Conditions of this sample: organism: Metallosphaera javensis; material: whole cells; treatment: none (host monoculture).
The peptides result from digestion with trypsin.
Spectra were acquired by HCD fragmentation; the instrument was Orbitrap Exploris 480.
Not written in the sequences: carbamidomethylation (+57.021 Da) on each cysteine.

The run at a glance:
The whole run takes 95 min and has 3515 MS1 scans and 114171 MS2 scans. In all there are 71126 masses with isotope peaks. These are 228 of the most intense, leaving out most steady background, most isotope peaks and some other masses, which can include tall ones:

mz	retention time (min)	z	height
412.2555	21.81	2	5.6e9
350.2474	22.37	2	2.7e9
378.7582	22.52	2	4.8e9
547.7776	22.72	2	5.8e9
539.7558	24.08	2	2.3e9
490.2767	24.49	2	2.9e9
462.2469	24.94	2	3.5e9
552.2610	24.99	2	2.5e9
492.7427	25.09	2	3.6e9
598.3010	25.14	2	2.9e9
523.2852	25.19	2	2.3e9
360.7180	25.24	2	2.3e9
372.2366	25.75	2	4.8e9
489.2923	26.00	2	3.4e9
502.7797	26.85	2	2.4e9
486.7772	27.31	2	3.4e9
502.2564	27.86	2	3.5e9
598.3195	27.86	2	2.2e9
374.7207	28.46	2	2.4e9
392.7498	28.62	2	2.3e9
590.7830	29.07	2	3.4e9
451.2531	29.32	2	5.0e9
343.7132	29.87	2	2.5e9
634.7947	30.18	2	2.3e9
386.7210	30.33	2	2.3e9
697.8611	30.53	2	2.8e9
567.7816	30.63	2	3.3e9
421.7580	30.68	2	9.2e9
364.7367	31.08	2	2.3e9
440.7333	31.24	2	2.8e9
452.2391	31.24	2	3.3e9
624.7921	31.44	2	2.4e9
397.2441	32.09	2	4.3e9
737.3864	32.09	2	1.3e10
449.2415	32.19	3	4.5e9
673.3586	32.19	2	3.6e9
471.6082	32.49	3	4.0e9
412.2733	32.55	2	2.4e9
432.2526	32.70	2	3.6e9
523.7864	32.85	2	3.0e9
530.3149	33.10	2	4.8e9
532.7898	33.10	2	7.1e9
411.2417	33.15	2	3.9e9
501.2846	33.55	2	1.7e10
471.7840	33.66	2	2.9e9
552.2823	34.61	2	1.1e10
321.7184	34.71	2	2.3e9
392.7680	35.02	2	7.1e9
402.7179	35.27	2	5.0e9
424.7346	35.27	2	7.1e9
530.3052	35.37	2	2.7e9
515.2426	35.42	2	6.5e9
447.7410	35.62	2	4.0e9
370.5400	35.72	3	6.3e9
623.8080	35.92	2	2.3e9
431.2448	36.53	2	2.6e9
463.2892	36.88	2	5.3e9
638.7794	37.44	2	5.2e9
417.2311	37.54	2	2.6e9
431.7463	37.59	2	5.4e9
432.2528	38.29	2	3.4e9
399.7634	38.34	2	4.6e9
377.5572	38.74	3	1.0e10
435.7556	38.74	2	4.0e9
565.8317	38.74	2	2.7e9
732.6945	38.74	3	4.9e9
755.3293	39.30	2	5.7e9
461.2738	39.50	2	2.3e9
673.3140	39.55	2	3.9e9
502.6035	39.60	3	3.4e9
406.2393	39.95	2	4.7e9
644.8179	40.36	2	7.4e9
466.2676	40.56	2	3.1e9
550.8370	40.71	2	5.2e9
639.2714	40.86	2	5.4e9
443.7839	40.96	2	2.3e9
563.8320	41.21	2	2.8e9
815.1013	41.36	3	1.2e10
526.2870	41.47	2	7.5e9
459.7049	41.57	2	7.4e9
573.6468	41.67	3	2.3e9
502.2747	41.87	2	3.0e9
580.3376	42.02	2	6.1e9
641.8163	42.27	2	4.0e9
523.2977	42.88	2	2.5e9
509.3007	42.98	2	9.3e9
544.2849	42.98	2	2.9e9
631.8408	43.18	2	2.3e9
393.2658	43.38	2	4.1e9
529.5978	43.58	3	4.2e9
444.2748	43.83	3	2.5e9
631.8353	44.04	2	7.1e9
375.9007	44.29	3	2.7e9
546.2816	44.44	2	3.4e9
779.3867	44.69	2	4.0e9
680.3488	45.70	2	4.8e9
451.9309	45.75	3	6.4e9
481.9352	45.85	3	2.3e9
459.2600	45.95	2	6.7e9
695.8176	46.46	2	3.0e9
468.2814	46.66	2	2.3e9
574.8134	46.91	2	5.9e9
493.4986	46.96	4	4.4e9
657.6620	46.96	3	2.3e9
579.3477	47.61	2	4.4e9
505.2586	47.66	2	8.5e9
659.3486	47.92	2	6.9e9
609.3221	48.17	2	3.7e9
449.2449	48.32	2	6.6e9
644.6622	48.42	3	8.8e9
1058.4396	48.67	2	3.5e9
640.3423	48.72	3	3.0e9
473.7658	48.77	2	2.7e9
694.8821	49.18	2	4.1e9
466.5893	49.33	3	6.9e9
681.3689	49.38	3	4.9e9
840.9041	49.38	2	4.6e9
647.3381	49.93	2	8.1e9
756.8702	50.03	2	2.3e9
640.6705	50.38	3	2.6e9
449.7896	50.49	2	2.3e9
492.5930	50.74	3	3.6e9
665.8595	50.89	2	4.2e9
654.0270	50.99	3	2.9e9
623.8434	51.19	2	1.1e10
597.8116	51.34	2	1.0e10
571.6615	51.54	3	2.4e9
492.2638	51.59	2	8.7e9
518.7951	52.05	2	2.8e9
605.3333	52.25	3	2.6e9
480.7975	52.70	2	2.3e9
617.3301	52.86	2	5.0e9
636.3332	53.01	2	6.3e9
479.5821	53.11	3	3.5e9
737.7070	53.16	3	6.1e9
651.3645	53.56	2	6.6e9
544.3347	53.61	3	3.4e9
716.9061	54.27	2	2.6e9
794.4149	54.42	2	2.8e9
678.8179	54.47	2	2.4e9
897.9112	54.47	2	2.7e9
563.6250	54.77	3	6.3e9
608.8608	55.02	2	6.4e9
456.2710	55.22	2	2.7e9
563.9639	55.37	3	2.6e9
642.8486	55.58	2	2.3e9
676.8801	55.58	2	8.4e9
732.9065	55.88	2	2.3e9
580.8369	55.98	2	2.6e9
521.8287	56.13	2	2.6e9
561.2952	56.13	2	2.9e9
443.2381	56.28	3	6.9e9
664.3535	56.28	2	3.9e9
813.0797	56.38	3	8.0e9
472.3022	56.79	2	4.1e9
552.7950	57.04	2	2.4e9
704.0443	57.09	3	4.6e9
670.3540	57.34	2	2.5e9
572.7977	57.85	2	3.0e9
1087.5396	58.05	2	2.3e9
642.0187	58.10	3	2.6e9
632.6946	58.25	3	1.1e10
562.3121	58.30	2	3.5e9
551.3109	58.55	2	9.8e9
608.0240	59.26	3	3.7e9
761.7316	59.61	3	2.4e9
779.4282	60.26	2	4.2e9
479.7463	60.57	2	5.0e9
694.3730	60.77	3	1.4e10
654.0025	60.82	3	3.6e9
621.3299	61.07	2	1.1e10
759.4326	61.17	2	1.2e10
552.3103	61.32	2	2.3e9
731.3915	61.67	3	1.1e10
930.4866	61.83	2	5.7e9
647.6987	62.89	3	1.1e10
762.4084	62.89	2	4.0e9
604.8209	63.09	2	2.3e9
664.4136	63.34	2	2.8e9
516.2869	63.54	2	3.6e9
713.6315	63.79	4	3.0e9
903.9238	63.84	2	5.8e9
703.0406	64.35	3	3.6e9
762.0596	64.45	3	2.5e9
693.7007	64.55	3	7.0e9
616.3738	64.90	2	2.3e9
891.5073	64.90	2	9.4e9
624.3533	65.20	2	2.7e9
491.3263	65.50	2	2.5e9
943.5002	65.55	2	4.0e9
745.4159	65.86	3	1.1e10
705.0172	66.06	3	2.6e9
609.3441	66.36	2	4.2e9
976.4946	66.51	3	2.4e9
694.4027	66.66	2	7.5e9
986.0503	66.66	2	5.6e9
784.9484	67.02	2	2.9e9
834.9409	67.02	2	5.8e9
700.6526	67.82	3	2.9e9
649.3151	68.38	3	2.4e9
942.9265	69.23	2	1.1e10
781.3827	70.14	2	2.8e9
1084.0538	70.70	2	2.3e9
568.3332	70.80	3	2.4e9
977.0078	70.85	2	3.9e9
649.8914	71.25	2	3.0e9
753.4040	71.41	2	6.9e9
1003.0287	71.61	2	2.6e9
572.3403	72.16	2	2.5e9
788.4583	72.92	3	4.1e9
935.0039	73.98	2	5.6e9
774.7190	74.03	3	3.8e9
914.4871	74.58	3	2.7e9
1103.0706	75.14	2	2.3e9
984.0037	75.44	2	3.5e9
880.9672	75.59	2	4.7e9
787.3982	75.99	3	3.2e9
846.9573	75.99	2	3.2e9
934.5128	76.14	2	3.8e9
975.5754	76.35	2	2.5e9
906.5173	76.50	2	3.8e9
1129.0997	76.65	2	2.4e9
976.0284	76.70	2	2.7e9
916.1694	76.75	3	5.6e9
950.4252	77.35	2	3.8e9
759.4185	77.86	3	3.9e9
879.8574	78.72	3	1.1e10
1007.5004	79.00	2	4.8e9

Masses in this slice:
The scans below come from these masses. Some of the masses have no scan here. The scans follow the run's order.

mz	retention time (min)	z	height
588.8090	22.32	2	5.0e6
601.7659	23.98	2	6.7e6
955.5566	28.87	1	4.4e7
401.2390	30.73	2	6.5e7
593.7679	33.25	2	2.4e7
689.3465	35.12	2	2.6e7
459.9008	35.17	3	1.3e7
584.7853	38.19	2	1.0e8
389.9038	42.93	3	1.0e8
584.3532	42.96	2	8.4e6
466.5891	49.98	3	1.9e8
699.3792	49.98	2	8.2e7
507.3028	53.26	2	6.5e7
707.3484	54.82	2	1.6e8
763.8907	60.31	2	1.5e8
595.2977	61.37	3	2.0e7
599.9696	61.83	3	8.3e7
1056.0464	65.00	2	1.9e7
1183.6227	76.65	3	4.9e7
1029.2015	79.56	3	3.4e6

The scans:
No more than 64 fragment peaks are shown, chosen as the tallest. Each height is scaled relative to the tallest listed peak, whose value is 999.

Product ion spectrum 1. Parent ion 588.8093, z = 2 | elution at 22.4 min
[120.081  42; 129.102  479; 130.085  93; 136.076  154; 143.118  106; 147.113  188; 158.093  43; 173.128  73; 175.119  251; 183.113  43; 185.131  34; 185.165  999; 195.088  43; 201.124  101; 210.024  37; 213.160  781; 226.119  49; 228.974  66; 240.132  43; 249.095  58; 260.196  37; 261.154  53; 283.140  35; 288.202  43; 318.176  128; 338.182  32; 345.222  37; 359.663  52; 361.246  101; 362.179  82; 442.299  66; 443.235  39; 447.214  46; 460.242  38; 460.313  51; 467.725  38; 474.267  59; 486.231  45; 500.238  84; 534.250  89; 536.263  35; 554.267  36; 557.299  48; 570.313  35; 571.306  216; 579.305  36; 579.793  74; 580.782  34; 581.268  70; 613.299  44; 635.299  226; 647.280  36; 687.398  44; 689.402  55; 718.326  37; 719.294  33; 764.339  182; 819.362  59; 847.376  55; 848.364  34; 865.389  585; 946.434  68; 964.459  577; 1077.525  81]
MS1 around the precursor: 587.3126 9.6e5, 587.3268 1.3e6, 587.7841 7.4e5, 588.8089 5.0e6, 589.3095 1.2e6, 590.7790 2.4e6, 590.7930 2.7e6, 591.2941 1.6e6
Identified fragments: y1 +K 147.113 | y2 +N 261.154 | y3 +G 318.176 | y4 +E 447.214 | y5 +S 534.250 | y6 +T 635.299 | y7 +E 764.339 | y8 +T 865.389 | y9 +V 964.459 | y10 +L 1077.525 | b2 +VL 213.160 | y1-H2O 129.102 | y1-NH3 130.085 | y8-H2O 847.376 | y8-NH3 848.364 | y9-H2O 946.434 | a2 185.165 | parent-H2O^2 579.793 | internal VT-CO 173.128 | internal VT-H2O 183.113 | internal VT 201.124
Assignment: VLVTETSEGNK 99%

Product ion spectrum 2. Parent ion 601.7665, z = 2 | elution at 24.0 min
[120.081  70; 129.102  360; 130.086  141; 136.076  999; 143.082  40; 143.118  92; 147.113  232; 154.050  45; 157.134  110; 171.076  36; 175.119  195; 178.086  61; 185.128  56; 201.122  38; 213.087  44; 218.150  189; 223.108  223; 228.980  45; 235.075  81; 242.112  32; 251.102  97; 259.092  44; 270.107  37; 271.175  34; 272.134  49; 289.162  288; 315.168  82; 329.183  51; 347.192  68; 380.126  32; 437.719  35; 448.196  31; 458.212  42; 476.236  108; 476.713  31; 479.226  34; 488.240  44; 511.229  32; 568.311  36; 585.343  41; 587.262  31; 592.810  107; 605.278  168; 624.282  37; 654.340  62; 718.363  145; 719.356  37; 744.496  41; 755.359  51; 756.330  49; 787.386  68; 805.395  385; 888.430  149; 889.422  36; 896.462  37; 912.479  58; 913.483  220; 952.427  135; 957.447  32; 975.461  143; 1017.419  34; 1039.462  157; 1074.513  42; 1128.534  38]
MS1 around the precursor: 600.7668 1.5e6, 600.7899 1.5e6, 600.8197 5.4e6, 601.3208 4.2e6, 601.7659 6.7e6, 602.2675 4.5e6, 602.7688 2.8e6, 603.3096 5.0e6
Identified fragments: y1 +K 147.113 | y2 +A 218.150 | y3 +E 347.192 | y4 +E 476.236 | y5 +E 605.278 | y6 +L 718.363 | y7 +S 805.395 | y8 +M[Oxidation] 952.427 | y9 +S 1039.462 | b2 +YS 251.102 | y1-H2O 129.102 | y1-NH3 130.086 | y2-NH3 201.122 | y3-H2O 329.183 | y5-H2O 587.262 | y7-H2O 787.386 | y8-CH4SO 888.430 | y9-CH4SO 975.461 | y9-H2O^2 511.229 | b3-H2O 380.126 | a2 223.108 | internal SM[Oxidation] 235.075 | internal EE 259.092 | immonium Y 136.076
Assignment: YSM[Oxidation]SLEEEAK 99%

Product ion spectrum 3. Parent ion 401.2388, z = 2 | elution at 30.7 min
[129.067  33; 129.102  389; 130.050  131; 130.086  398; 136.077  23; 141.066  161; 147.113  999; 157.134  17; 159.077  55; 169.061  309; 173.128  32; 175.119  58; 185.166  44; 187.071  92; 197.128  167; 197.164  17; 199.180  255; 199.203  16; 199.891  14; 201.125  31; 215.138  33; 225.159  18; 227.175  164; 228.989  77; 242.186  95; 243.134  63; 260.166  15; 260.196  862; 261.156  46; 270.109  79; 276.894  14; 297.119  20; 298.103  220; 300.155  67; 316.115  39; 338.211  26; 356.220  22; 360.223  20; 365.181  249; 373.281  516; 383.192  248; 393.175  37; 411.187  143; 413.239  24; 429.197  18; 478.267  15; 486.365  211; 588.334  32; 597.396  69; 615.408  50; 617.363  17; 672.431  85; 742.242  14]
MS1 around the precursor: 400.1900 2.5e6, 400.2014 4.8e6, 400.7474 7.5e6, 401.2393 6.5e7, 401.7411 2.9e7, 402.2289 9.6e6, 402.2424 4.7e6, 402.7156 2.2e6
Identified fragments: y1 +K 147.113 | y2 +L 260.196 | y3 +I 373.281 | y4 +I 486.365 | y5 +E 615.408 | y6 +G 672.431 | b2 +EG 187.071 | b3 +E 316.115 | b4 +I 429.197 | y1-H2O 129.102 | y1-NH3 130.086 | y2-H2O 242.186 | y5-H2O 597.396 | b2-H2O 169.061 | b3-H2O 298.103 | b4-H2O 411.187 | a2 159.077 | internal II-CO 199.180 | internal EI-CO 215.138 | internal II 227.175 | internal EI 243.134 | internal GEI 300.155 | internal EII 356.220 | internal GEII 413.239
Assignment: EGEIILK 99%

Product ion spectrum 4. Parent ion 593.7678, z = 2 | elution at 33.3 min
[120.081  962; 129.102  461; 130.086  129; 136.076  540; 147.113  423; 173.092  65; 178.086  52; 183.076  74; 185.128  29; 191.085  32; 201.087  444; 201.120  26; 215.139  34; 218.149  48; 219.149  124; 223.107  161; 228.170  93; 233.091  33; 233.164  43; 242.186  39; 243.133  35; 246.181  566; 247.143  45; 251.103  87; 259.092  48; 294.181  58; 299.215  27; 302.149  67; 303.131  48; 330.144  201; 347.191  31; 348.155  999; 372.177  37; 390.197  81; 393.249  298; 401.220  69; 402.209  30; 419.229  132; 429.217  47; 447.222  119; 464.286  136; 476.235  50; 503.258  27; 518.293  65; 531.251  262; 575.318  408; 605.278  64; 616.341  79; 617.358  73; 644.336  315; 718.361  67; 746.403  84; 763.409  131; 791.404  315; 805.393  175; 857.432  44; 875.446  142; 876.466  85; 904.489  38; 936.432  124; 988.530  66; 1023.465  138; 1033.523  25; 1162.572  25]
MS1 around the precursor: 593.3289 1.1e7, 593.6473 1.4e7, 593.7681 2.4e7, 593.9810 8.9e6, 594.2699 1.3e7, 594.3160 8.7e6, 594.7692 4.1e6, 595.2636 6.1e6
Against scan 2, this peptide measures about 16.00 Da lighter. Shared peaks include that scan's b2, y1, y2, y3, y4, y5, y6 and y7. Moved by the same mass: scan 2's y8 to 936.432, y9 to 1023.465.
Identified fragments: y1 +K 147.113 | y2 +A 218.149 | y3 +E 347.191 | y4 +E 476.235 | y5 +E 605.278 | y6 +L 718.361 | y7 +S 805.393 | y8 +M 936.432 | y9 +S 1023.465 | b2 +YS 251.103 | y1-H2O 129.102 | y1-NH3 130.086 | y2-NH3 201.120 | b2-H2O 233.091 | a2 223.107 | internal LEE 372.177 | immonium Y 136.076
Assignment: YSMSLEEEAK 99%

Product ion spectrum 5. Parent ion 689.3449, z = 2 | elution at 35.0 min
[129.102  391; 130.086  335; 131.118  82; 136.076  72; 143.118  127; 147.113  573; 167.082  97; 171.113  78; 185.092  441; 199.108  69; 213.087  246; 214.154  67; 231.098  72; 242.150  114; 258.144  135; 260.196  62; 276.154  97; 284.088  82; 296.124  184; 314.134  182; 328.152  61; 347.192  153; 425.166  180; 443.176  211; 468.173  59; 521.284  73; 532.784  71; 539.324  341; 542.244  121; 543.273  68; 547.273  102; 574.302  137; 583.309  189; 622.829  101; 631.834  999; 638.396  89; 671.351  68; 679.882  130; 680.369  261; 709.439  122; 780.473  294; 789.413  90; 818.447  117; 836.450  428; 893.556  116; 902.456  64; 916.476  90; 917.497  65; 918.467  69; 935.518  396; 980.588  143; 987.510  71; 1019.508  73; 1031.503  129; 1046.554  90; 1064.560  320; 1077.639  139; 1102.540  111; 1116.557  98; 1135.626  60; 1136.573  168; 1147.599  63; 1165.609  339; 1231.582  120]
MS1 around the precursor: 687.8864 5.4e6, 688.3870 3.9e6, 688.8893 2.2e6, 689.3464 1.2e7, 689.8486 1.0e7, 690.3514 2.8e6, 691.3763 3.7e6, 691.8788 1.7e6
Identified fragments: y1 +K 147.113 | y2 +E 276.154 | y3 +A 347.192 | y5 +AE 547.273 | y7 +FK[Methyl] 836.450 | y8 +V 935.518 | y9 +E 1064.560 | y9^2 532.784 | y10 +T 1165.609 | y10^2 583.309 | y11^2 +P 631.834 | b2 +DP 213.087 | b3 +T 314.134 | b4 +E 443.176 | b5 +V 542.244 | b8 +FK[Methyl]A 902.456 | b9 +E 1031.503 | b10 +A 1102.540 | b11 +E 1231.582 | y1-H2O 129.102 | y1-NH3 130.086 | y2-H2O 258.144 | y7-H2O 818.447 | y9-H2O 1046.554 | y10-H2O 1147.599 | y10-H2O^2 574.302 | y11-H2O^2 622.829 | b3-H2O 296.124 | b4-H2O 425.166 | a2 185.092 | internal PT-CO 171.113 | internal PT 199.108 | internal K[Methyl]A 214.154 | internal TE 231.098 | internal PTE 328.152
Assignment: DPTEVFK[Methyl]AEAEK 85%

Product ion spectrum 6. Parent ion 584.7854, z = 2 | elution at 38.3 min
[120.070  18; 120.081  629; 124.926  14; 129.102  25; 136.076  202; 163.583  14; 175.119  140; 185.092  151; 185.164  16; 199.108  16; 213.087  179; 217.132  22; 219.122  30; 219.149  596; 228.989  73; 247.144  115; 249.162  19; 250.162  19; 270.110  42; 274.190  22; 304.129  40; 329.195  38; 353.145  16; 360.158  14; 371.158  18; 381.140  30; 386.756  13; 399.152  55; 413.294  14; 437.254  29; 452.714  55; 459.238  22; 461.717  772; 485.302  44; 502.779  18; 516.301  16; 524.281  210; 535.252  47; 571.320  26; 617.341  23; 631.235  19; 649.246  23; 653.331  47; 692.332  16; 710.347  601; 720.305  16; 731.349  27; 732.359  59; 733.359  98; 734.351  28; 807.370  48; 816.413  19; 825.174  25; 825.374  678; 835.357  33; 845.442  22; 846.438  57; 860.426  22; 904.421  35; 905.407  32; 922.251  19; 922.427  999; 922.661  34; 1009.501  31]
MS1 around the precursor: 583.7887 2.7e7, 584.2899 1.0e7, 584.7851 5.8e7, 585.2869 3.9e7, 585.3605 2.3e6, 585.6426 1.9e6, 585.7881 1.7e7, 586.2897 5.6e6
Identified fragments: y1 +R 175.119 | y2 +V 274.190 | y3 +Y 437.254 | y4 +S 524.281 | y5 +E 653.331 | y6 +G 710.347 | y7 +D 825.374 | y8 +P 922.427 | y8^2 461.717 | y9^2 +F 535.252 | b2 +VF 247.144 | y6-H2O 692.332 | y7-H2O 807.370 | y8-H2O 904.421 | y8-NH3 905.407 | y8-H2O^2 452.714 | a2 219.149 | internal PD-CO 185.092 | internal PD 213.087 | internal PDG 270.110 | internal FPD 360.158 | internal PDGE 399.152 | internal PDGESY 649.246 | immonium F 120.081 | immonium Y 136.076
Assignment: VFPDGESYVR 99%

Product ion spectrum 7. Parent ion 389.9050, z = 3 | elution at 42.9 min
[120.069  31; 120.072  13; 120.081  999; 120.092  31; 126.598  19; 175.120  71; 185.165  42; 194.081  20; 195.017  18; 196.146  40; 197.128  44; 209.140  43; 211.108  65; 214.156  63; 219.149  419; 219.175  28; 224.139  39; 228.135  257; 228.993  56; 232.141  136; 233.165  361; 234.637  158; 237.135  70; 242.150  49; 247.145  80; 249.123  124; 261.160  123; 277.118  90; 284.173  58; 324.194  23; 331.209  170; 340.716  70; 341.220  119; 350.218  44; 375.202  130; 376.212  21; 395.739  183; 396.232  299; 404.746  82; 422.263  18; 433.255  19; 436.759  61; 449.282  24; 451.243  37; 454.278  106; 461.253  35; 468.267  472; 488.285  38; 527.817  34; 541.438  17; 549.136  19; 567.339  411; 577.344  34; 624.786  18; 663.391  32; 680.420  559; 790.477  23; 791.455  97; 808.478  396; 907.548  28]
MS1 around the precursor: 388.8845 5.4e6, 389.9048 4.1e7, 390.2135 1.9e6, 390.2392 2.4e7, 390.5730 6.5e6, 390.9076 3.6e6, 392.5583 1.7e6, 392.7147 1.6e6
Identified fragments: y1 +R 175.120 | y2 +G 232.141 | y3 +V 331.209 | y4 +H 468.267 | y4^2 234.637 | y5 +V 567.339 | y5^2 284.173 | y6 +L 680.420 | y6^2 340.716 | y7 +Q 808.478 | y7^2 404.746 | y8 +V 907.548 | y8^2 454.278 | y9^2 +F 527.817 | b2 +IF 261.160 | b4 +VQ 488.285 | y4-NH3 451.243 | y6-NH3 663.391 | y7-NH3 791.455 | y7-NH3^2 396.232 | a2 233.165 | internal VH-CO 209.140 | internal QL-CO 214.156 | internal FV-CO 219.149 | internal VQ 228.135 | internal VH 237.135 | internal QL 242.150 | internal FV 247.145 | internal VQL 341.220 | internal LVH 350.218 | internal FVQ 375.202 | immonium F 120.081
Assignment: IFVQLVHVGR 99%

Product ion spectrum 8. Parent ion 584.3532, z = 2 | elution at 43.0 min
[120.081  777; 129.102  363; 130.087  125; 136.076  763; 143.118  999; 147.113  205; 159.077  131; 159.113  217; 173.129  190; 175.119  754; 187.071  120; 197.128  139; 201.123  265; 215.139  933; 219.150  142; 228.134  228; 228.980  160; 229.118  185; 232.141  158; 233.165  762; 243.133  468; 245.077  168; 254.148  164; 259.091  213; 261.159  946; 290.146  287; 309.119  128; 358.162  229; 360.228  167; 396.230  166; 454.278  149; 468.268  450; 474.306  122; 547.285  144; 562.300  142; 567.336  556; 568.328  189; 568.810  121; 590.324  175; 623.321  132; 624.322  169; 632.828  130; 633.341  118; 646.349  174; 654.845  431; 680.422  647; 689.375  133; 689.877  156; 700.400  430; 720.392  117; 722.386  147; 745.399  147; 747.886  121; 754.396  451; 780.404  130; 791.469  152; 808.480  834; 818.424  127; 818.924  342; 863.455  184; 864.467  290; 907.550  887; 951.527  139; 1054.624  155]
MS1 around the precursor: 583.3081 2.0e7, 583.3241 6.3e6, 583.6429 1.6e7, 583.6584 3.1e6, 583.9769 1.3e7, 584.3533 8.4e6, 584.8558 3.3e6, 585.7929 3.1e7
Same neutral mass as scan 7, at another charge and at about the same time. The peaks in common include scan 7's y1, y2, y4, y5, y6, y7, y8 and y8^2.
Identified fragments: y1 +R 175.119 | y2 +G 232.141 | y4 +HV 468.268 | y5 +V 567.336 | y6 +L 680.422 | y7 +Q 808.480 | y8 +V 907.550 | y8^2 454.278 | y9 +F 1054.624 | b2 +IF 261.159 | b3 +V 360.228 | y7-NH3^2 396.230 | a2 233.165 | immonium F 120.081
Assignment: IFVQLVHVGR 99%

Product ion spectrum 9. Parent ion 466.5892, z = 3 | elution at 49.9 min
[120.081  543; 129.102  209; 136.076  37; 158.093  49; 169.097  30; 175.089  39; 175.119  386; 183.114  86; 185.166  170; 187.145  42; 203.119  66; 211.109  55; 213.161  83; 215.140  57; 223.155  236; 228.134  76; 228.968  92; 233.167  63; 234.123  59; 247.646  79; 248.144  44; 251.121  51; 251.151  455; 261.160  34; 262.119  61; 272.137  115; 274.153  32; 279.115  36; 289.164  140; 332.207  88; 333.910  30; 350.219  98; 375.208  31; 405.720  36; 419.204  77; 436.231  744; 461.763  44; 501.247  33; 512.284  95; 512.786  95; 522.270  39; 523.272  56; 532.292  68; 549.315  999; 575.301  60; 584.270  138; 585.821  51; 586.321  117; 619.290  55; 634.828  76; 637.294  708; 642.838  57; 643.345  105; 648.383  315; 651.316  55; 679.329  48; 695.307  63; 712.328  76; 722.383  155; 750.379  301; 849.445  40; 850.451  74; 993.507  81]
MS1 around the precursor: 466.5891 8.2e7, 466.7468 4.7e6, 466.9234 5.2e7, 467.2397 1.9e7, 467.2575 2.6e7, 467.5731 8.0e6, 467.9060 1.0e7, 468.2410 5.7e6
Identified fragments: y1 +R 175.119 | y2 +N 289.164 | y3 +F 436.231 | y4 +I 549.315 | y5 +V 648.383 | b2 +HL 251.151 | b3 +V 350.219 | b5 +DG 522.270 | b6 +D 637.294 | b7 +I 750.379 | b8 +V 849.445 | y1-NH3 158.093 | y2-NH3 272.137 | y3-NH3 419.204 | y4-NH3 532.292 | b3-H2O 332.207 | b6-H2O 619.290 | a2 223.155 | a7 722.383 | internal LV-CO 185.166 | internal LV 213.161 | internal IF-CO 233.167 | internal FN-CO 234.123 | internal IF 261.160 | internal FN 262.119 | immonium F 120.081
Assignment: HLVDGDIVIFNR 99%

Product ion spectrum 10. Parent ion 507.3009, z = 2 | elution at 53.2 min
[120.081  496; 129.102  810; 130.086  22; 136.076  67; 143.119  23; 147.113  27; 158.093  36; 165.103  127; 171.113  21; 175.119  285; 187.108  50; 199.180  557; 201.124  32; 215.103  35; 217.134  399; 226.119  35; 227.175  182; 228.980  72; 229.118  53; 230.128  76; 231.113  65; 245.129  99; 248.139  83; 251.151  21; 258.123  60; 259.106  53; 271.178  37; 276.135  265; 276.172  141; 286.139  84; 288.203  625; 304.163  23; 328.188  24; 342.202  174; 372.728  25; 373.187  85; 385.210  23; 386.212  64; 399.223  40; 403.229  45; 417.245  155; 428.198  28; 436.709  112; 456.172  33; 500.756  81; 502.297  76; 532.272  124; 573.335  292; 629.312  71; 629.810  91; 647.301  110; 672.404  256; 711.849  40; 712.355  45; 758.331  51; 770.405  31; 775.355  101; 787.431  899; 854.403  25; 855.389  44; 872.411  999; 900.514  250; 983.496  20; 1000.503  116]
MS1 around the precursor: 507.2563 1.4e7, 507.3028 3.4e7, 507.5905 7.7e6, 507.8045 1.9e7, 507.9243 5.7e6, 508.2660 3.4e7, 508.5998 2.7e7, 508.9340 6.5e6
Identified fragments: y1 +R 175.119 | y2 +I 288.203 | y3 +D 403.229 | y4 +V 502.297 | y6 +AV 672.404 | y7 +D 787.431 | y8 +I 900.514 | b2 +II 227.175 | b3 +D 342.202 | y1-NH3 158.093 | y2-NH3 271.178 | y7-NH3 770.405 | y7-H2O^2 385.210 | a2 199.180 | internal DAV 286.139 | internal VDI 328.188 | internal IDAV 399.223
Assignment: IIDAVVDIR 90%

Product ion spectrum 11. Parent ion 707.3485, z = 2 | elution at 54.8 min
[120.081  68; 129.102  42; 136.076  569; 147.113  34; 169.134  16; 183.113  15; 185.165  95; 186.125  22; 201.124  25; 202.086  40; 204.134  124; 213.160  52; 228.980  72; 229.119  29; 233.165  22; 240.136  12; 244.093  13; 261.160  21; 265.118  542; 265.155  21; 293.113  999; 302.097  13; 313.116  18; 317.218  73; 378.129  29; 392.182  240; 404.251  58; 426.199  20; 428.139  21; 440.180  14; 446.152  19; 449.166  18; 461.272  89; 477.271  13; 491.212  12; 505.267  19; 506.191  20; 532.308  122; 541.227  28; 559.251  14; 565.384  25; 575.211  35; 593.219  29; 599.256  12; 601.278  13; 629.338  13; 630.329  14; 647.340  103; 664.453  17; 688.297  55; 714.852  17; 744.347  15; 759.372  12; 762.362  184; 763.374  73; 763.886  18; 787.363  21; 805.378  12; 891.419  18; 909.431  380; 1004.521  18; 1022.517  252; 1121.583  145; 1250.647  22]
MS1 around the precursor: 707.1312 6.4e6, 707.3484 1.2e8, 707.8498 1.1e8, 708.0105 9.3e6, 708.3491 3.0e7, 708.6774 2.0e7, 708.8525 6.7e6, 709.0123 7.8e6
Identified fragments: y1 +K 147.113 | y2 +G 204.134 | y3 +I 317.218 | y4 +S 404.251 | y5 +G 461.272 | y6 +A 532.308 | y7 +D 647.340 | y8 +D 762.362 | y9 +F 909.431 | y10 +L 1022.517 | y11 +V 1121.583 | b2 +YE 293.113 | b3 +V 392.182 | b4 +L 505.267 | y1-H2O 129.102 | y2-H2O 186.125 | y8-H2O 744.347 | y9-H2O 891.419 | a2 265.118 | a4 477.271 | internal SI-H2O 183.113 | internal VL-CO 185.165 | internal SI 201.124 | internal VL 213.160 | internal EV 229.119 | internal LF-CO 233.165 | internal DAG 244.093 | internal LF 261.160 | internal DDA 302.097 | internal FDD 378.129 | internal FDDA 449.166 | internal LFDD 491.212 | immonium F 120.081 | immonium Y 136.076
Assignment: YEVLFDDAGSIGK 99%

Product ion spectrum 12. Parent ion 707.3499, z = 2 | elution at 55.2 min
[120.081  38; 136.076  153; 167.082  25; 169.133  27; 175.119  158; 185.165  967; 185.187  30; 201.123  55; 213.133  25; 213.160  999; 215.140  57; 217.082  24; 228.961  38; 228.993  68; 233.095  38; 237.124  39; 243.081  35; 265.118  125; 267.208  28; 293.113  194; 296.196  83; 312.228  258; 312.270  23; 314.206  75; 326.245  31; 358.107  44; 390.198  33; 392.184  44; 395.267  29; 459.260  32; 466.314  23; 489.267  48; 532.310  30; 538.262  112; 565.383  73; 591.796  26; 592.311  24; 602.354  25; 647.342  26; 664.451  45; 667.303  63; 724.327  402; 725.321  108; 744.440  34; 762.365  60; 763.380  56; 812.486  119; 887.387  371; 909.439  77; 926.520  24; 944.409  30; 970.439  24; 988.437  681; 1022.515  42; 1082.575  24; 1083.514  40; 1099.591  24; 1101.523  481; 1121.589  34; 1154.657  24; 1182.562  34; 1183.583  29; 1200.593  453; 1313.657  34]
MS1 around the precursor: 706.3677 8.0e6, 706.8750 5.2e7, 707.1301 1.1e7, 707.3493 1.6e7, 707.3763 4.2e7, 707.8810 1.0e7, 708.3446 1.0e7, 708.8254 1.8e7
The same precursor as scan 11 and at about the same time. Shared peaks include scan 11's b2, b3, y6, y7, y8, y9, y10 and y11.
Identified fragments: y6 532.310 | y7 +D 647.342 | y8 +D 762.365 | y9 +F 909.439 | y10 +L 1022.515 | y11 +V 1121.589 | b2 +YE 293.113 | b3 +V 392.184 | a2 265.118 | immonium F 120.081 | immonium Y 136.076
Assignment: YEVLFDDAGSIGK 90%
Probably mixed in: VIVLTYGEFSER, charge 2, m/z 706.87; its peaks: y1 175.119 | b2 213.160 | b3 312.228 | y4 538.262 | y5 667.303 | y6 724.327 | y7 887.387 | y8 988.437 | y9 1101.523 | y10 1200.593

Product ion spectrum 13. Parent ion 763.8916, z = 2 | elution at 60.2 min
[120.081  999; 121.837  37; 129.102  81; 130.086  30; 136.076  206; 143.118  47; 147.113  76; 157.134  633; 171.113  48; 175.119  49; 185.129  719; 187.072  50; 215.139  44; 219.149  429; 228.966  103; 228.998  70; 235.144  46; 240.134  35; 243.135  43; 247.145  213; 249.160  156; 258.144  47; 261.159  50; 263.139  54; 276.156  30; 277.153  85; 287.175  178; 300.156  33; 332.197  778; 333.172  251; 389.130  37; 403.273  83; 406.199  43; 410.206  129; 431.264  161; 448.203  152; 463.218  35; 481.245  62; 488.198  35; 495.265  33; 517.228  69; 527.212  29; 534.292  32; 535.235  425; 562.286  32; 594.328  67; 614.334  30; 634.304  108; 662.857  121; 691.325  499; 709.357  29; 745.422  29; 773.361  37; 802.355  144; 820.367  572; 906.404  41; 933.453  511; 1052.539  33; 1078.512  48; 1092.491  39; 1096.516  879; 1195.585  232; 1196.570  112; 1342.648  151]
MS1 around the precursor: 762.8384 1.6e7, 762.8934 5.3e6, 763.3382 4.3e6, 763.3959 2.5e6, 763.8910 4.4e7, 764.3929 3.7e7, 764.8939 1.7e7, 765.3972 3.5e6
Identified fragments: y1 +K 147.113 | y2 +E 276.156 | y4 +DG 448.203 | y5 +S 535.235 | y6 +V 634.304 | y7 +G 691.325 | y8 +E 820.367 | y9 +I 933.453 | y10 +Y 1096.516 | y11 +V 1195.585 | y12 +F 1342.648 | b2 +AI 185.129 | b3 +F 332.197 | b4 +V 431.264 | b5 +Y 594.328 | y1-H2O 129.102 | y1-NH3 130.086 | y2-H2O 258.144 | y5-H2O 517.228 | y8-H2O 802.355 | y10-H2O 1078.512 | a2 157.134 | a4 403.273 | internal EG 187.072 | internal IE-CO 215.139 | internal FV-CO 219.149 | internal VY-CO 235.144 | internal IE 243.135 | internal FV 247.145 | internal YI-CO 249.160 | internal IF 261.159 | internal VY 263.139 | internal YI 277.153 | internal IEG 300.156 | internal SDGE 389.130 | internal YIE 406.199 | internal FVY 410.206 | internal YIEG 463.218 | immonium F 120.081 | immonium Y 136.076
Assignment: AIFVYIEGVSDGEK 99%

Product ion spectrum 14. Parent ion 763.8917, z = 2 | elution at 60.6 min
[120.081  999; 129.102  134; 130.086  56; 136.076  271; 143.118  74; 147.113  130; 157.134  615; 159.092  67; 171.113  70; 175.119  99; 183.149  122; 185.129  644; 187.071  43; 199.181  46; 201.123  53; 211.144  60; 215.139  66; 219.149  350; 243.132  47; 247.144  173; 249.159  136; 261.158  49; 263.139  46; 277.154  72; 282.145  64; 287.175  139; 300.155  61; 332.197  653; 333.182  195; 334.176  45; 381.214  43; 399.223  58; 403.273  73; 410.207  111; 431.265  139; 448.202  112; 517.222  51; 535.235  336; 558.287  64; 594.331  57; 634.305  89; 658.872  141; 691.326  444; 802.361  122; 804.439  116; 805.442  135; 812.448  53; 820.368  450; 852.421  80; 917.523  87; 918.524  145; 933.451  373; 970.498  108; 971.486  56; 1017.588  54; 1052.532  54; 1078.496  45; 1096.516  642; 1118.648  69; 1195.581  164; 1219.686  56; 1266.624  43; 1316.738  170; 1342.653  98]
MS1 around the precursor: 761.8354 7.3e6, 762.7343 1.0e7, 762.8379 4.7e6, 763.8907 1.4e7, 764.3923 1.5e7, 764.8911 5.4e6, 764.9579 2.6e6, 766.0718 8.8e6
The same precursor as scan 13 and at about the same time. The peaks in common include that scan's y5, y6, y7, y8, y9, y10, y11 and y12.
Identified fragments: y1 +K 147.113 | y4 +DGE 448.202 | y5 +S 535.235 | y6 +V 634.305 | y7 +G 691.326 | y8 +E 820.368 | y9 +I 933.451 | y10 +Y 1096.516 | y11 +V 1195.581 | y12 +F 1342.653 | b2 +AI 185.129 | b3 +F 332.197 | b4 +V 431.265 | b5 +Y 594.331 | y1-H2O 129.102 | y1-NH3 130.086 | y5-H2O 517.222 | y8-H2O 802.361 | y10-H2O 1078.496 | a2 157.134 | a4 403.273 | internal EG 187.071 | internal IE-CO 215.139 | internal FV-CO 219.149 | internal IE 243.132 | internal FV 247.144 | internal YI-CO 249.159 | internal IF 261.158 | internal VY 263.139 | internal YI 277.154 | internal IEG-H2O 282.145 | internal IEG 300.155 | internal IEGV 399.223 | internal FVY 410.207 | immonium F 120.081 | immonium Y 136.076
Assignment: AIFVYIEGVSDGEK 99%

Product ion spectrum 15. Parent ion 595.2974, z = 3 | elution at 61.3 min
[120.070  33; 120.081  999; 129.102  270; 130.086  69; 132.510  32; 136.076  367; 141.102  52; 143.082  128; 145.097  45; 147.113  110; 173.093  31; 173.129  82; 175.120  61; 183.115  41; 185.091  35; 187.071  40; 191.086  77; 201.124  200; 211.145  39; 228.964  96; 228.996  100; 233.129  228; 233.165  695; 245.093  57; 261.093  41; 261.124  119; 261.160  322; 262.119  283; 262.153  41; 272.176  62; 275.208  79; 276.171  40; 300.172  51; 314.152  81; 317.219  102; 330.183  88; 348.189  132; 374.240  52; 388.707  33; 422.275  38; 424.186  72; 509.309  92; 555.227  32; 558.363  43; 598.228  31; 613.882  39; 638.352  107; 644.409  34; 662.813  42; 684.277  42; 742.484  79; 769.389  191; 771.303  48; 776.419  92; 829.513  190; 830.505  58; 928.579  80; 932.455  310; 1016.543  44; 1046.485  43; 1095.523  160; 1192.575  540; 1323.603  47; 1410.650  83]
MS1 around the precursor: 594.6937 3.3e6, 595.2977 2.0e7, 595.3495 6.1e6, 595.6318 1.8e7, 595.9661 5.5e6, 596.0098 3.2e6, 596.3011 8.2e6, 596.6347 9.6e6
Identified fragments: y1 +K 147.113 | y2 +K 275.208 | y3 +F 422.275 | y4 +S 509.309 | y5 +E 638.352 | y6 +M 769.389 | y7 +Y 932.455 | y8 +Y 1095.523 | y9 +P 1192.575 | y10 +M 1323.603 | y11 +S 1410.650 | b2 +IF 261.160 | b3 +L 374.240 | y1-H2O 129.102 | y1-NH3 130.086 | a2 233.165 | internal LS-CO 173.129 | internal LS-H2O 183.115 | internal LS 201.124 | internal PY-CO 233.129 | internal ME 261.093 | internal PY 261.124 | internal FK 276.171 | internal PYY 424.186 | internal MPYY 555.227 | internal PYYMES 771.303 | immonium F 120.081 | immonium Y 136.076
Assignment: IFLSMPYYMESFKK 99%

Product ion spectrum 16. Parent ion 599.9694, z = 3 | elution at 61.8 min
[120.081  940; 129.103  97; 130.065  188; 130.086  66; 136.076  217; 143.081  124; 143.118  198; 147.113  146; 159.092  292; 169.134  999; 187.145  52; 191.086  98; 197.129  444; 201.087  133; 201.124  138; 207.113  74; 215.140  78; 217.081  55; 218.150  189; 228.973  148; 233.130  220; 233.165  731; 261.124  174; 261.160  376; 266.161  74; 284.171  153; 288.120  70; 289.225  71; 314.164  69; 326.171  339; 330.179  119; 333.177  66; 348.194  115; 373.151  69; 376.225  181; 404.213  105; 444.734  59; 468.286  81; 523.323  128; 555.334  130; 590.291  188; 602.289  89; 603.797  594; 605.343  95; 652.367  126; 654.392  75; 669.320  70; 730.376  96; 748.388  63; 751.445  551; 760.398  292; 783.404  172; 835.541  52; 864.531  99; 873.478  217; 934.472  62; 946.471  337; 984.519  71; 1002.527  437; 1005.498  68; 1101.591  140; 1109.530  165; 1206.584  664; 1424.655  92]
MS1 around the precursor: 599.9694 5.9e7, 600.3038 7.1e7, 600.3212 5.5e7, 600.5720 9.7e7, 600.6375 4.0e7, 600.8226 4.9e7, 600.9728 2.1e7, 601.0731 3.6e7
Relative to scan 15, this peptide measures about 14.02 Da heavier. Recurring here: scan 15's b2 and y1. Shifted by that mass: scan 15's y2 to 289.225, y4 to 523.323, y5 to 652.367, y6 to 783.404, y7 to 946.471.
Identified fragments: y1 +K 147.113 | y2 +K[Methyl] 289.225 | y4 +SF 523.323 | y5 +E 652.367 | y6 +M 783.404 | y7 +Y 946.471 | y8 +Y 1109.530 | y9 +P 1206.584 | y9^2 603.797 | y10^2 +M 669.320 | y11 +S 1424.655 | b2 +IF 261.160 | y1-H2O 129.103 | y1-NH3 130.086 | a2 233.165 | internal FLS-H2O 330.179 | internal FLS 348.194 | immonium F 120.081 | immonium Y 136.076
Assignment: IFLSMPYYMESFK[Methyl]K 90%

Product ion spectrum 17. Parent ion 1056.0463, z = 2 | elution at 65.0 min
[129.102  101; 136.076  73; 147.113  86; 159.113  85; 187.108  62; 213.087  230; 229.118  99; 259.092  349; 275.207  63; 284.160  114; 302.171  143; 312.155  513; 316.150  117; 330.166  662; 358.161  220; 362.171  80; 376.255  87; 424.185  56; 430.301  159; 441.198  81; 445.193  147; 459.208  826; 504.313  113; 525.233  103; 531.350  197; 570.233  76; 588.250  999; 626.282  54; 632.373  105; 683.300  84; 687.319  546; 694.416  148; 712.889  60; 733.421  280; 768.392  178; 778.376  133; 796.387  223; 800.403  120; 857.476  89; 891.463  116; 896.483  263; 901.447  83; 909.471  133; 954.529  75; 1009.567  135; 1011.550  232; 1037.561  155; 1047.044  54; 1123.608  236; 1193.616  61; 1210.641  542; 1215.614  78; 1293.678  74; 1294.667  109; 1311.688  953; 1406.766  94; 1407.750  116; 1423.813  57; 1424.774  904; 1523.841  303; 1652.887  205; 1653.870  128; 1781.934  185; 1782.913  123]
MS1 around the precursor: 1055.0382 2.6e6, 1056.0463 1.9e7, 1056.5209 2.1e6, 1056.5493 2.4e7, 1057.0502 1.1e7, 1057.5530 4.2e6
Identified fragments: y1 +K 147.113 | y2 +K 275.207 | y3 +T 376.255 | y4 +Q 504.313 | y5 +Q 632.373 | y6 +T 733.421 | y7 +Y 896.483 | y8 +L 1009.567 | y9 +N 1123.608 | y10 +S 1210.641 | y11 +T 1311.688 | y12 +L 1424.774 | y12^2 712.889 | y13 +V 1523.841 | y14 +E 1652.887 | y15 +E 1781.934 | y15^2 891.463 | b3 +[Acetyl]-TSV 330.166 | b4 +E 459.208 | b5 +E 588.250 | b6 +V 687.319 | b7 +L 800.403 | b8 +T 901.447 | b11 +SNL 1215.614 | y1-H2O 129.102 | y10-NH3 1193.616 | y11-H2O 1293.678 | y11-NH3 1294.667 | y12-H2O 1406.766 | y12-NH3 1407.750 | b2-H2O 213.087 | b3-H2O 312.155 | b4-H2O 441.198 | a3 302.171 | parent-H2O^2 1047.044 | internal SV-CO 159.113 | internal SV 187.108 | internal VE 229.118 | internal EE 259.092 | internal SVE 316.150 | internal VEE 358.161 | internal SVEE 445.193 | immonium Y 136.076
Assignment: [Acetyl]-TSVEEVLTSNLYTQQTKK 99%

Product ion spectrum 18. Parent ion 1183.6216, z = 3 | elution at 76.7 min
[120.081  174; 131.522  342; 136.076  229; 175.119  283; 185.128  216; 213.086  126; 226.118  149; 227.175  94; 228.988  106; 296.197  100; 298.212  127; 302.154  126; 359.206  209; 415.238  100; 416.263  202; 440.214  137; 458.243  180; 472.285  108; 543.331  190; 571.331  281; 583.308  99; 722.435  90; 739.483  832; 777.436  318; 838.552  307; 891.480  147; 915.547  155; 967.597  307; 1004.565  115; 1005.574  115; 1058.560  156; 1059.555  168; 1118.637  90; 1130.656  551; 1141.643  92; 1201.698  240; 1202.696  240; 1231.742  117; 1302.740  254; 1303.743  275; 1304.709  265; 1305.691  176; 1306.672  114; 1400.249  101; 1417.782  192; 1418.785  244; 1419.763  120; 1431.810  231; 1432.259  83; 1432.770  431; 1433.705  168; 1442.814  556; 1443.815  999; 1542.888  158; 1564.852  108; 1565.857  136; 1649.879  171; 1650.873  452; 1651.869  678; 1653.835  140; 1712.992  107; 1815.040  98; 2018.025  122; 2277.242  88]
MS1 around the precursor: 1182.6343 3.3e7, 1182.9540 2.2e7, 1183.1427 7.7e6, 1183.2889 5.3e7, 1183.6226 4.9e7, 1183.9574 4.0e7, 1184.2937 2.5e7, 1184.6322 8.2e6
Identified fragments: y1 +R 175.119 | y3 +LQ 416.263 | y6 +PLI 739.483 | y7 +V 838.552 | y8 +E 967.597 | y9 +Y 1130.656 | y10 +A 1201.698 | y11 +T 1302.740 | y12 +E 1431.810 | b2 +IA 185.128 | b3 +L 298.212 | b8 915.547 | b10 +PE 1141.643 | b10^2 571.331 | b11 +Y 1304.709 | b12 +I 1417.782 | b13 +F 1564.852 | b14 +S 1651.869 | b18^2 1058.560 | internal LI 227.175 | immonium F 120.081 | immonium Y 136.076 | y10+i 1202.696 | y11+i 1303.743 | b12+i 1418.785 | b13+i 1565.857
Assignment: IALFTNVRPEYIFSSYDVETAYEVPLILQR at M+2 99%

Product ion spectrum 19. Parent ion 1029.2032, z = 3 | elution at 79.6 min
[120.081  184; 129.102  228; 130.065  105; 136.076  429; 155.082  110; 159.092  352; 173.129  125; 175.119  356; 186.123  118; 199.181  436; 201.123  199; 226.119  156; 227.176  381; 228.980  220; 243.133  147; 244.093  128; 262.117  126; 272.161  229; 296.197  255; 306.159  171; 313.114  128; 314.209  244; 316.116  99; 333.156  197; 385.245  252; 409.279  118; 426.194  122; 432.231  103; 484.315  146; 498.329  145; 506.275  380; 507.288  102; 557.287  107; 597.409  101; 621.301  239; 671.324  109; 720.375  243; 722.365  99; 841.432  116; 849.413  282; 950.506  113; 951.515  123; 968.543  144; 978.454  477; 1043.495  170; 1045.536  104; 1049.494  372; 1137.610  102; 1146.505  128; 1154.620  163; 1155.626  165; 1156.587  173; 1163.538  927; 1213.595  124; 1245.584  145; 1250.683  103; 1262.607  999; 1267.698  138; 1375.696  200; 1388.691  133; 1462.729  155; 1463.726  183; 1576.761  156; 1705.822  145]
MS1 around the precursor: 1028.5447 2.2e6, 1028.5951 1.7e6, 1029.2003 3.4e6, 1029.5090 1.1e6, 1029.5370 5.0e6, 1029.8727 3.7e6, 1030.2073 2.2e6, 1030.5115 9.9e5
Identified fragments: nothing assigned
Assignment: unknown

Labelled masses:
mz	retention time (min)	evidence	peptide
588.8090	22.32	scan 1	VLVTETSEGNK
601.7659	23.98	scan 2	YSM[Oxidation]SLEEEAK
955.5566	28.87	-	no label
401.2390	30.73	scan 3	EGEIILK
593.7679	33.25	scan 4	YSMSLEEEAK
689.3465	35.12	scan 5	DPTEVFK[Methyl]AEAEK
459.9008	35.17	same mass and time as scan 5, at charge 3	DPTEVFK[Methyl]AEAEK
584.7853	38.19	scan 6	VFPDGESYVR
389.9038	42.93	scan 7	IFVQLVHVGR
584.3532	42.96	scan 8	IFVQLVHVGR
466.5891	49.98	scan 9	HLVDGDIVIFNR
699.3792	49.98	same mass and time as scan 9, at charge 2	HLVDGDIVIFNR
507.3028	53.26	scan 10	IIDAVVDIR
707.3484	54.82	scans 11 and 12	YEVLFDDAGSIGK
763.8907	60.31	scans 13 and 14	AIFVYIEGVSDGEK
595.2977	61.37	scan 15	IFLSMPYYMESFKK
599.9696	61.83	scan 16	IFLSMPYYMESFK[Methyl]K
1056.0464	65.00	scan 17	[Acetyl]-TSVEEVLTSNLYTQQTKK
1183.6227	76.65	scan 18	IALFTNVRPEYIFSSYDVETAYEVPLILQR at M+2
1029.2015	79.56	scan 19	no label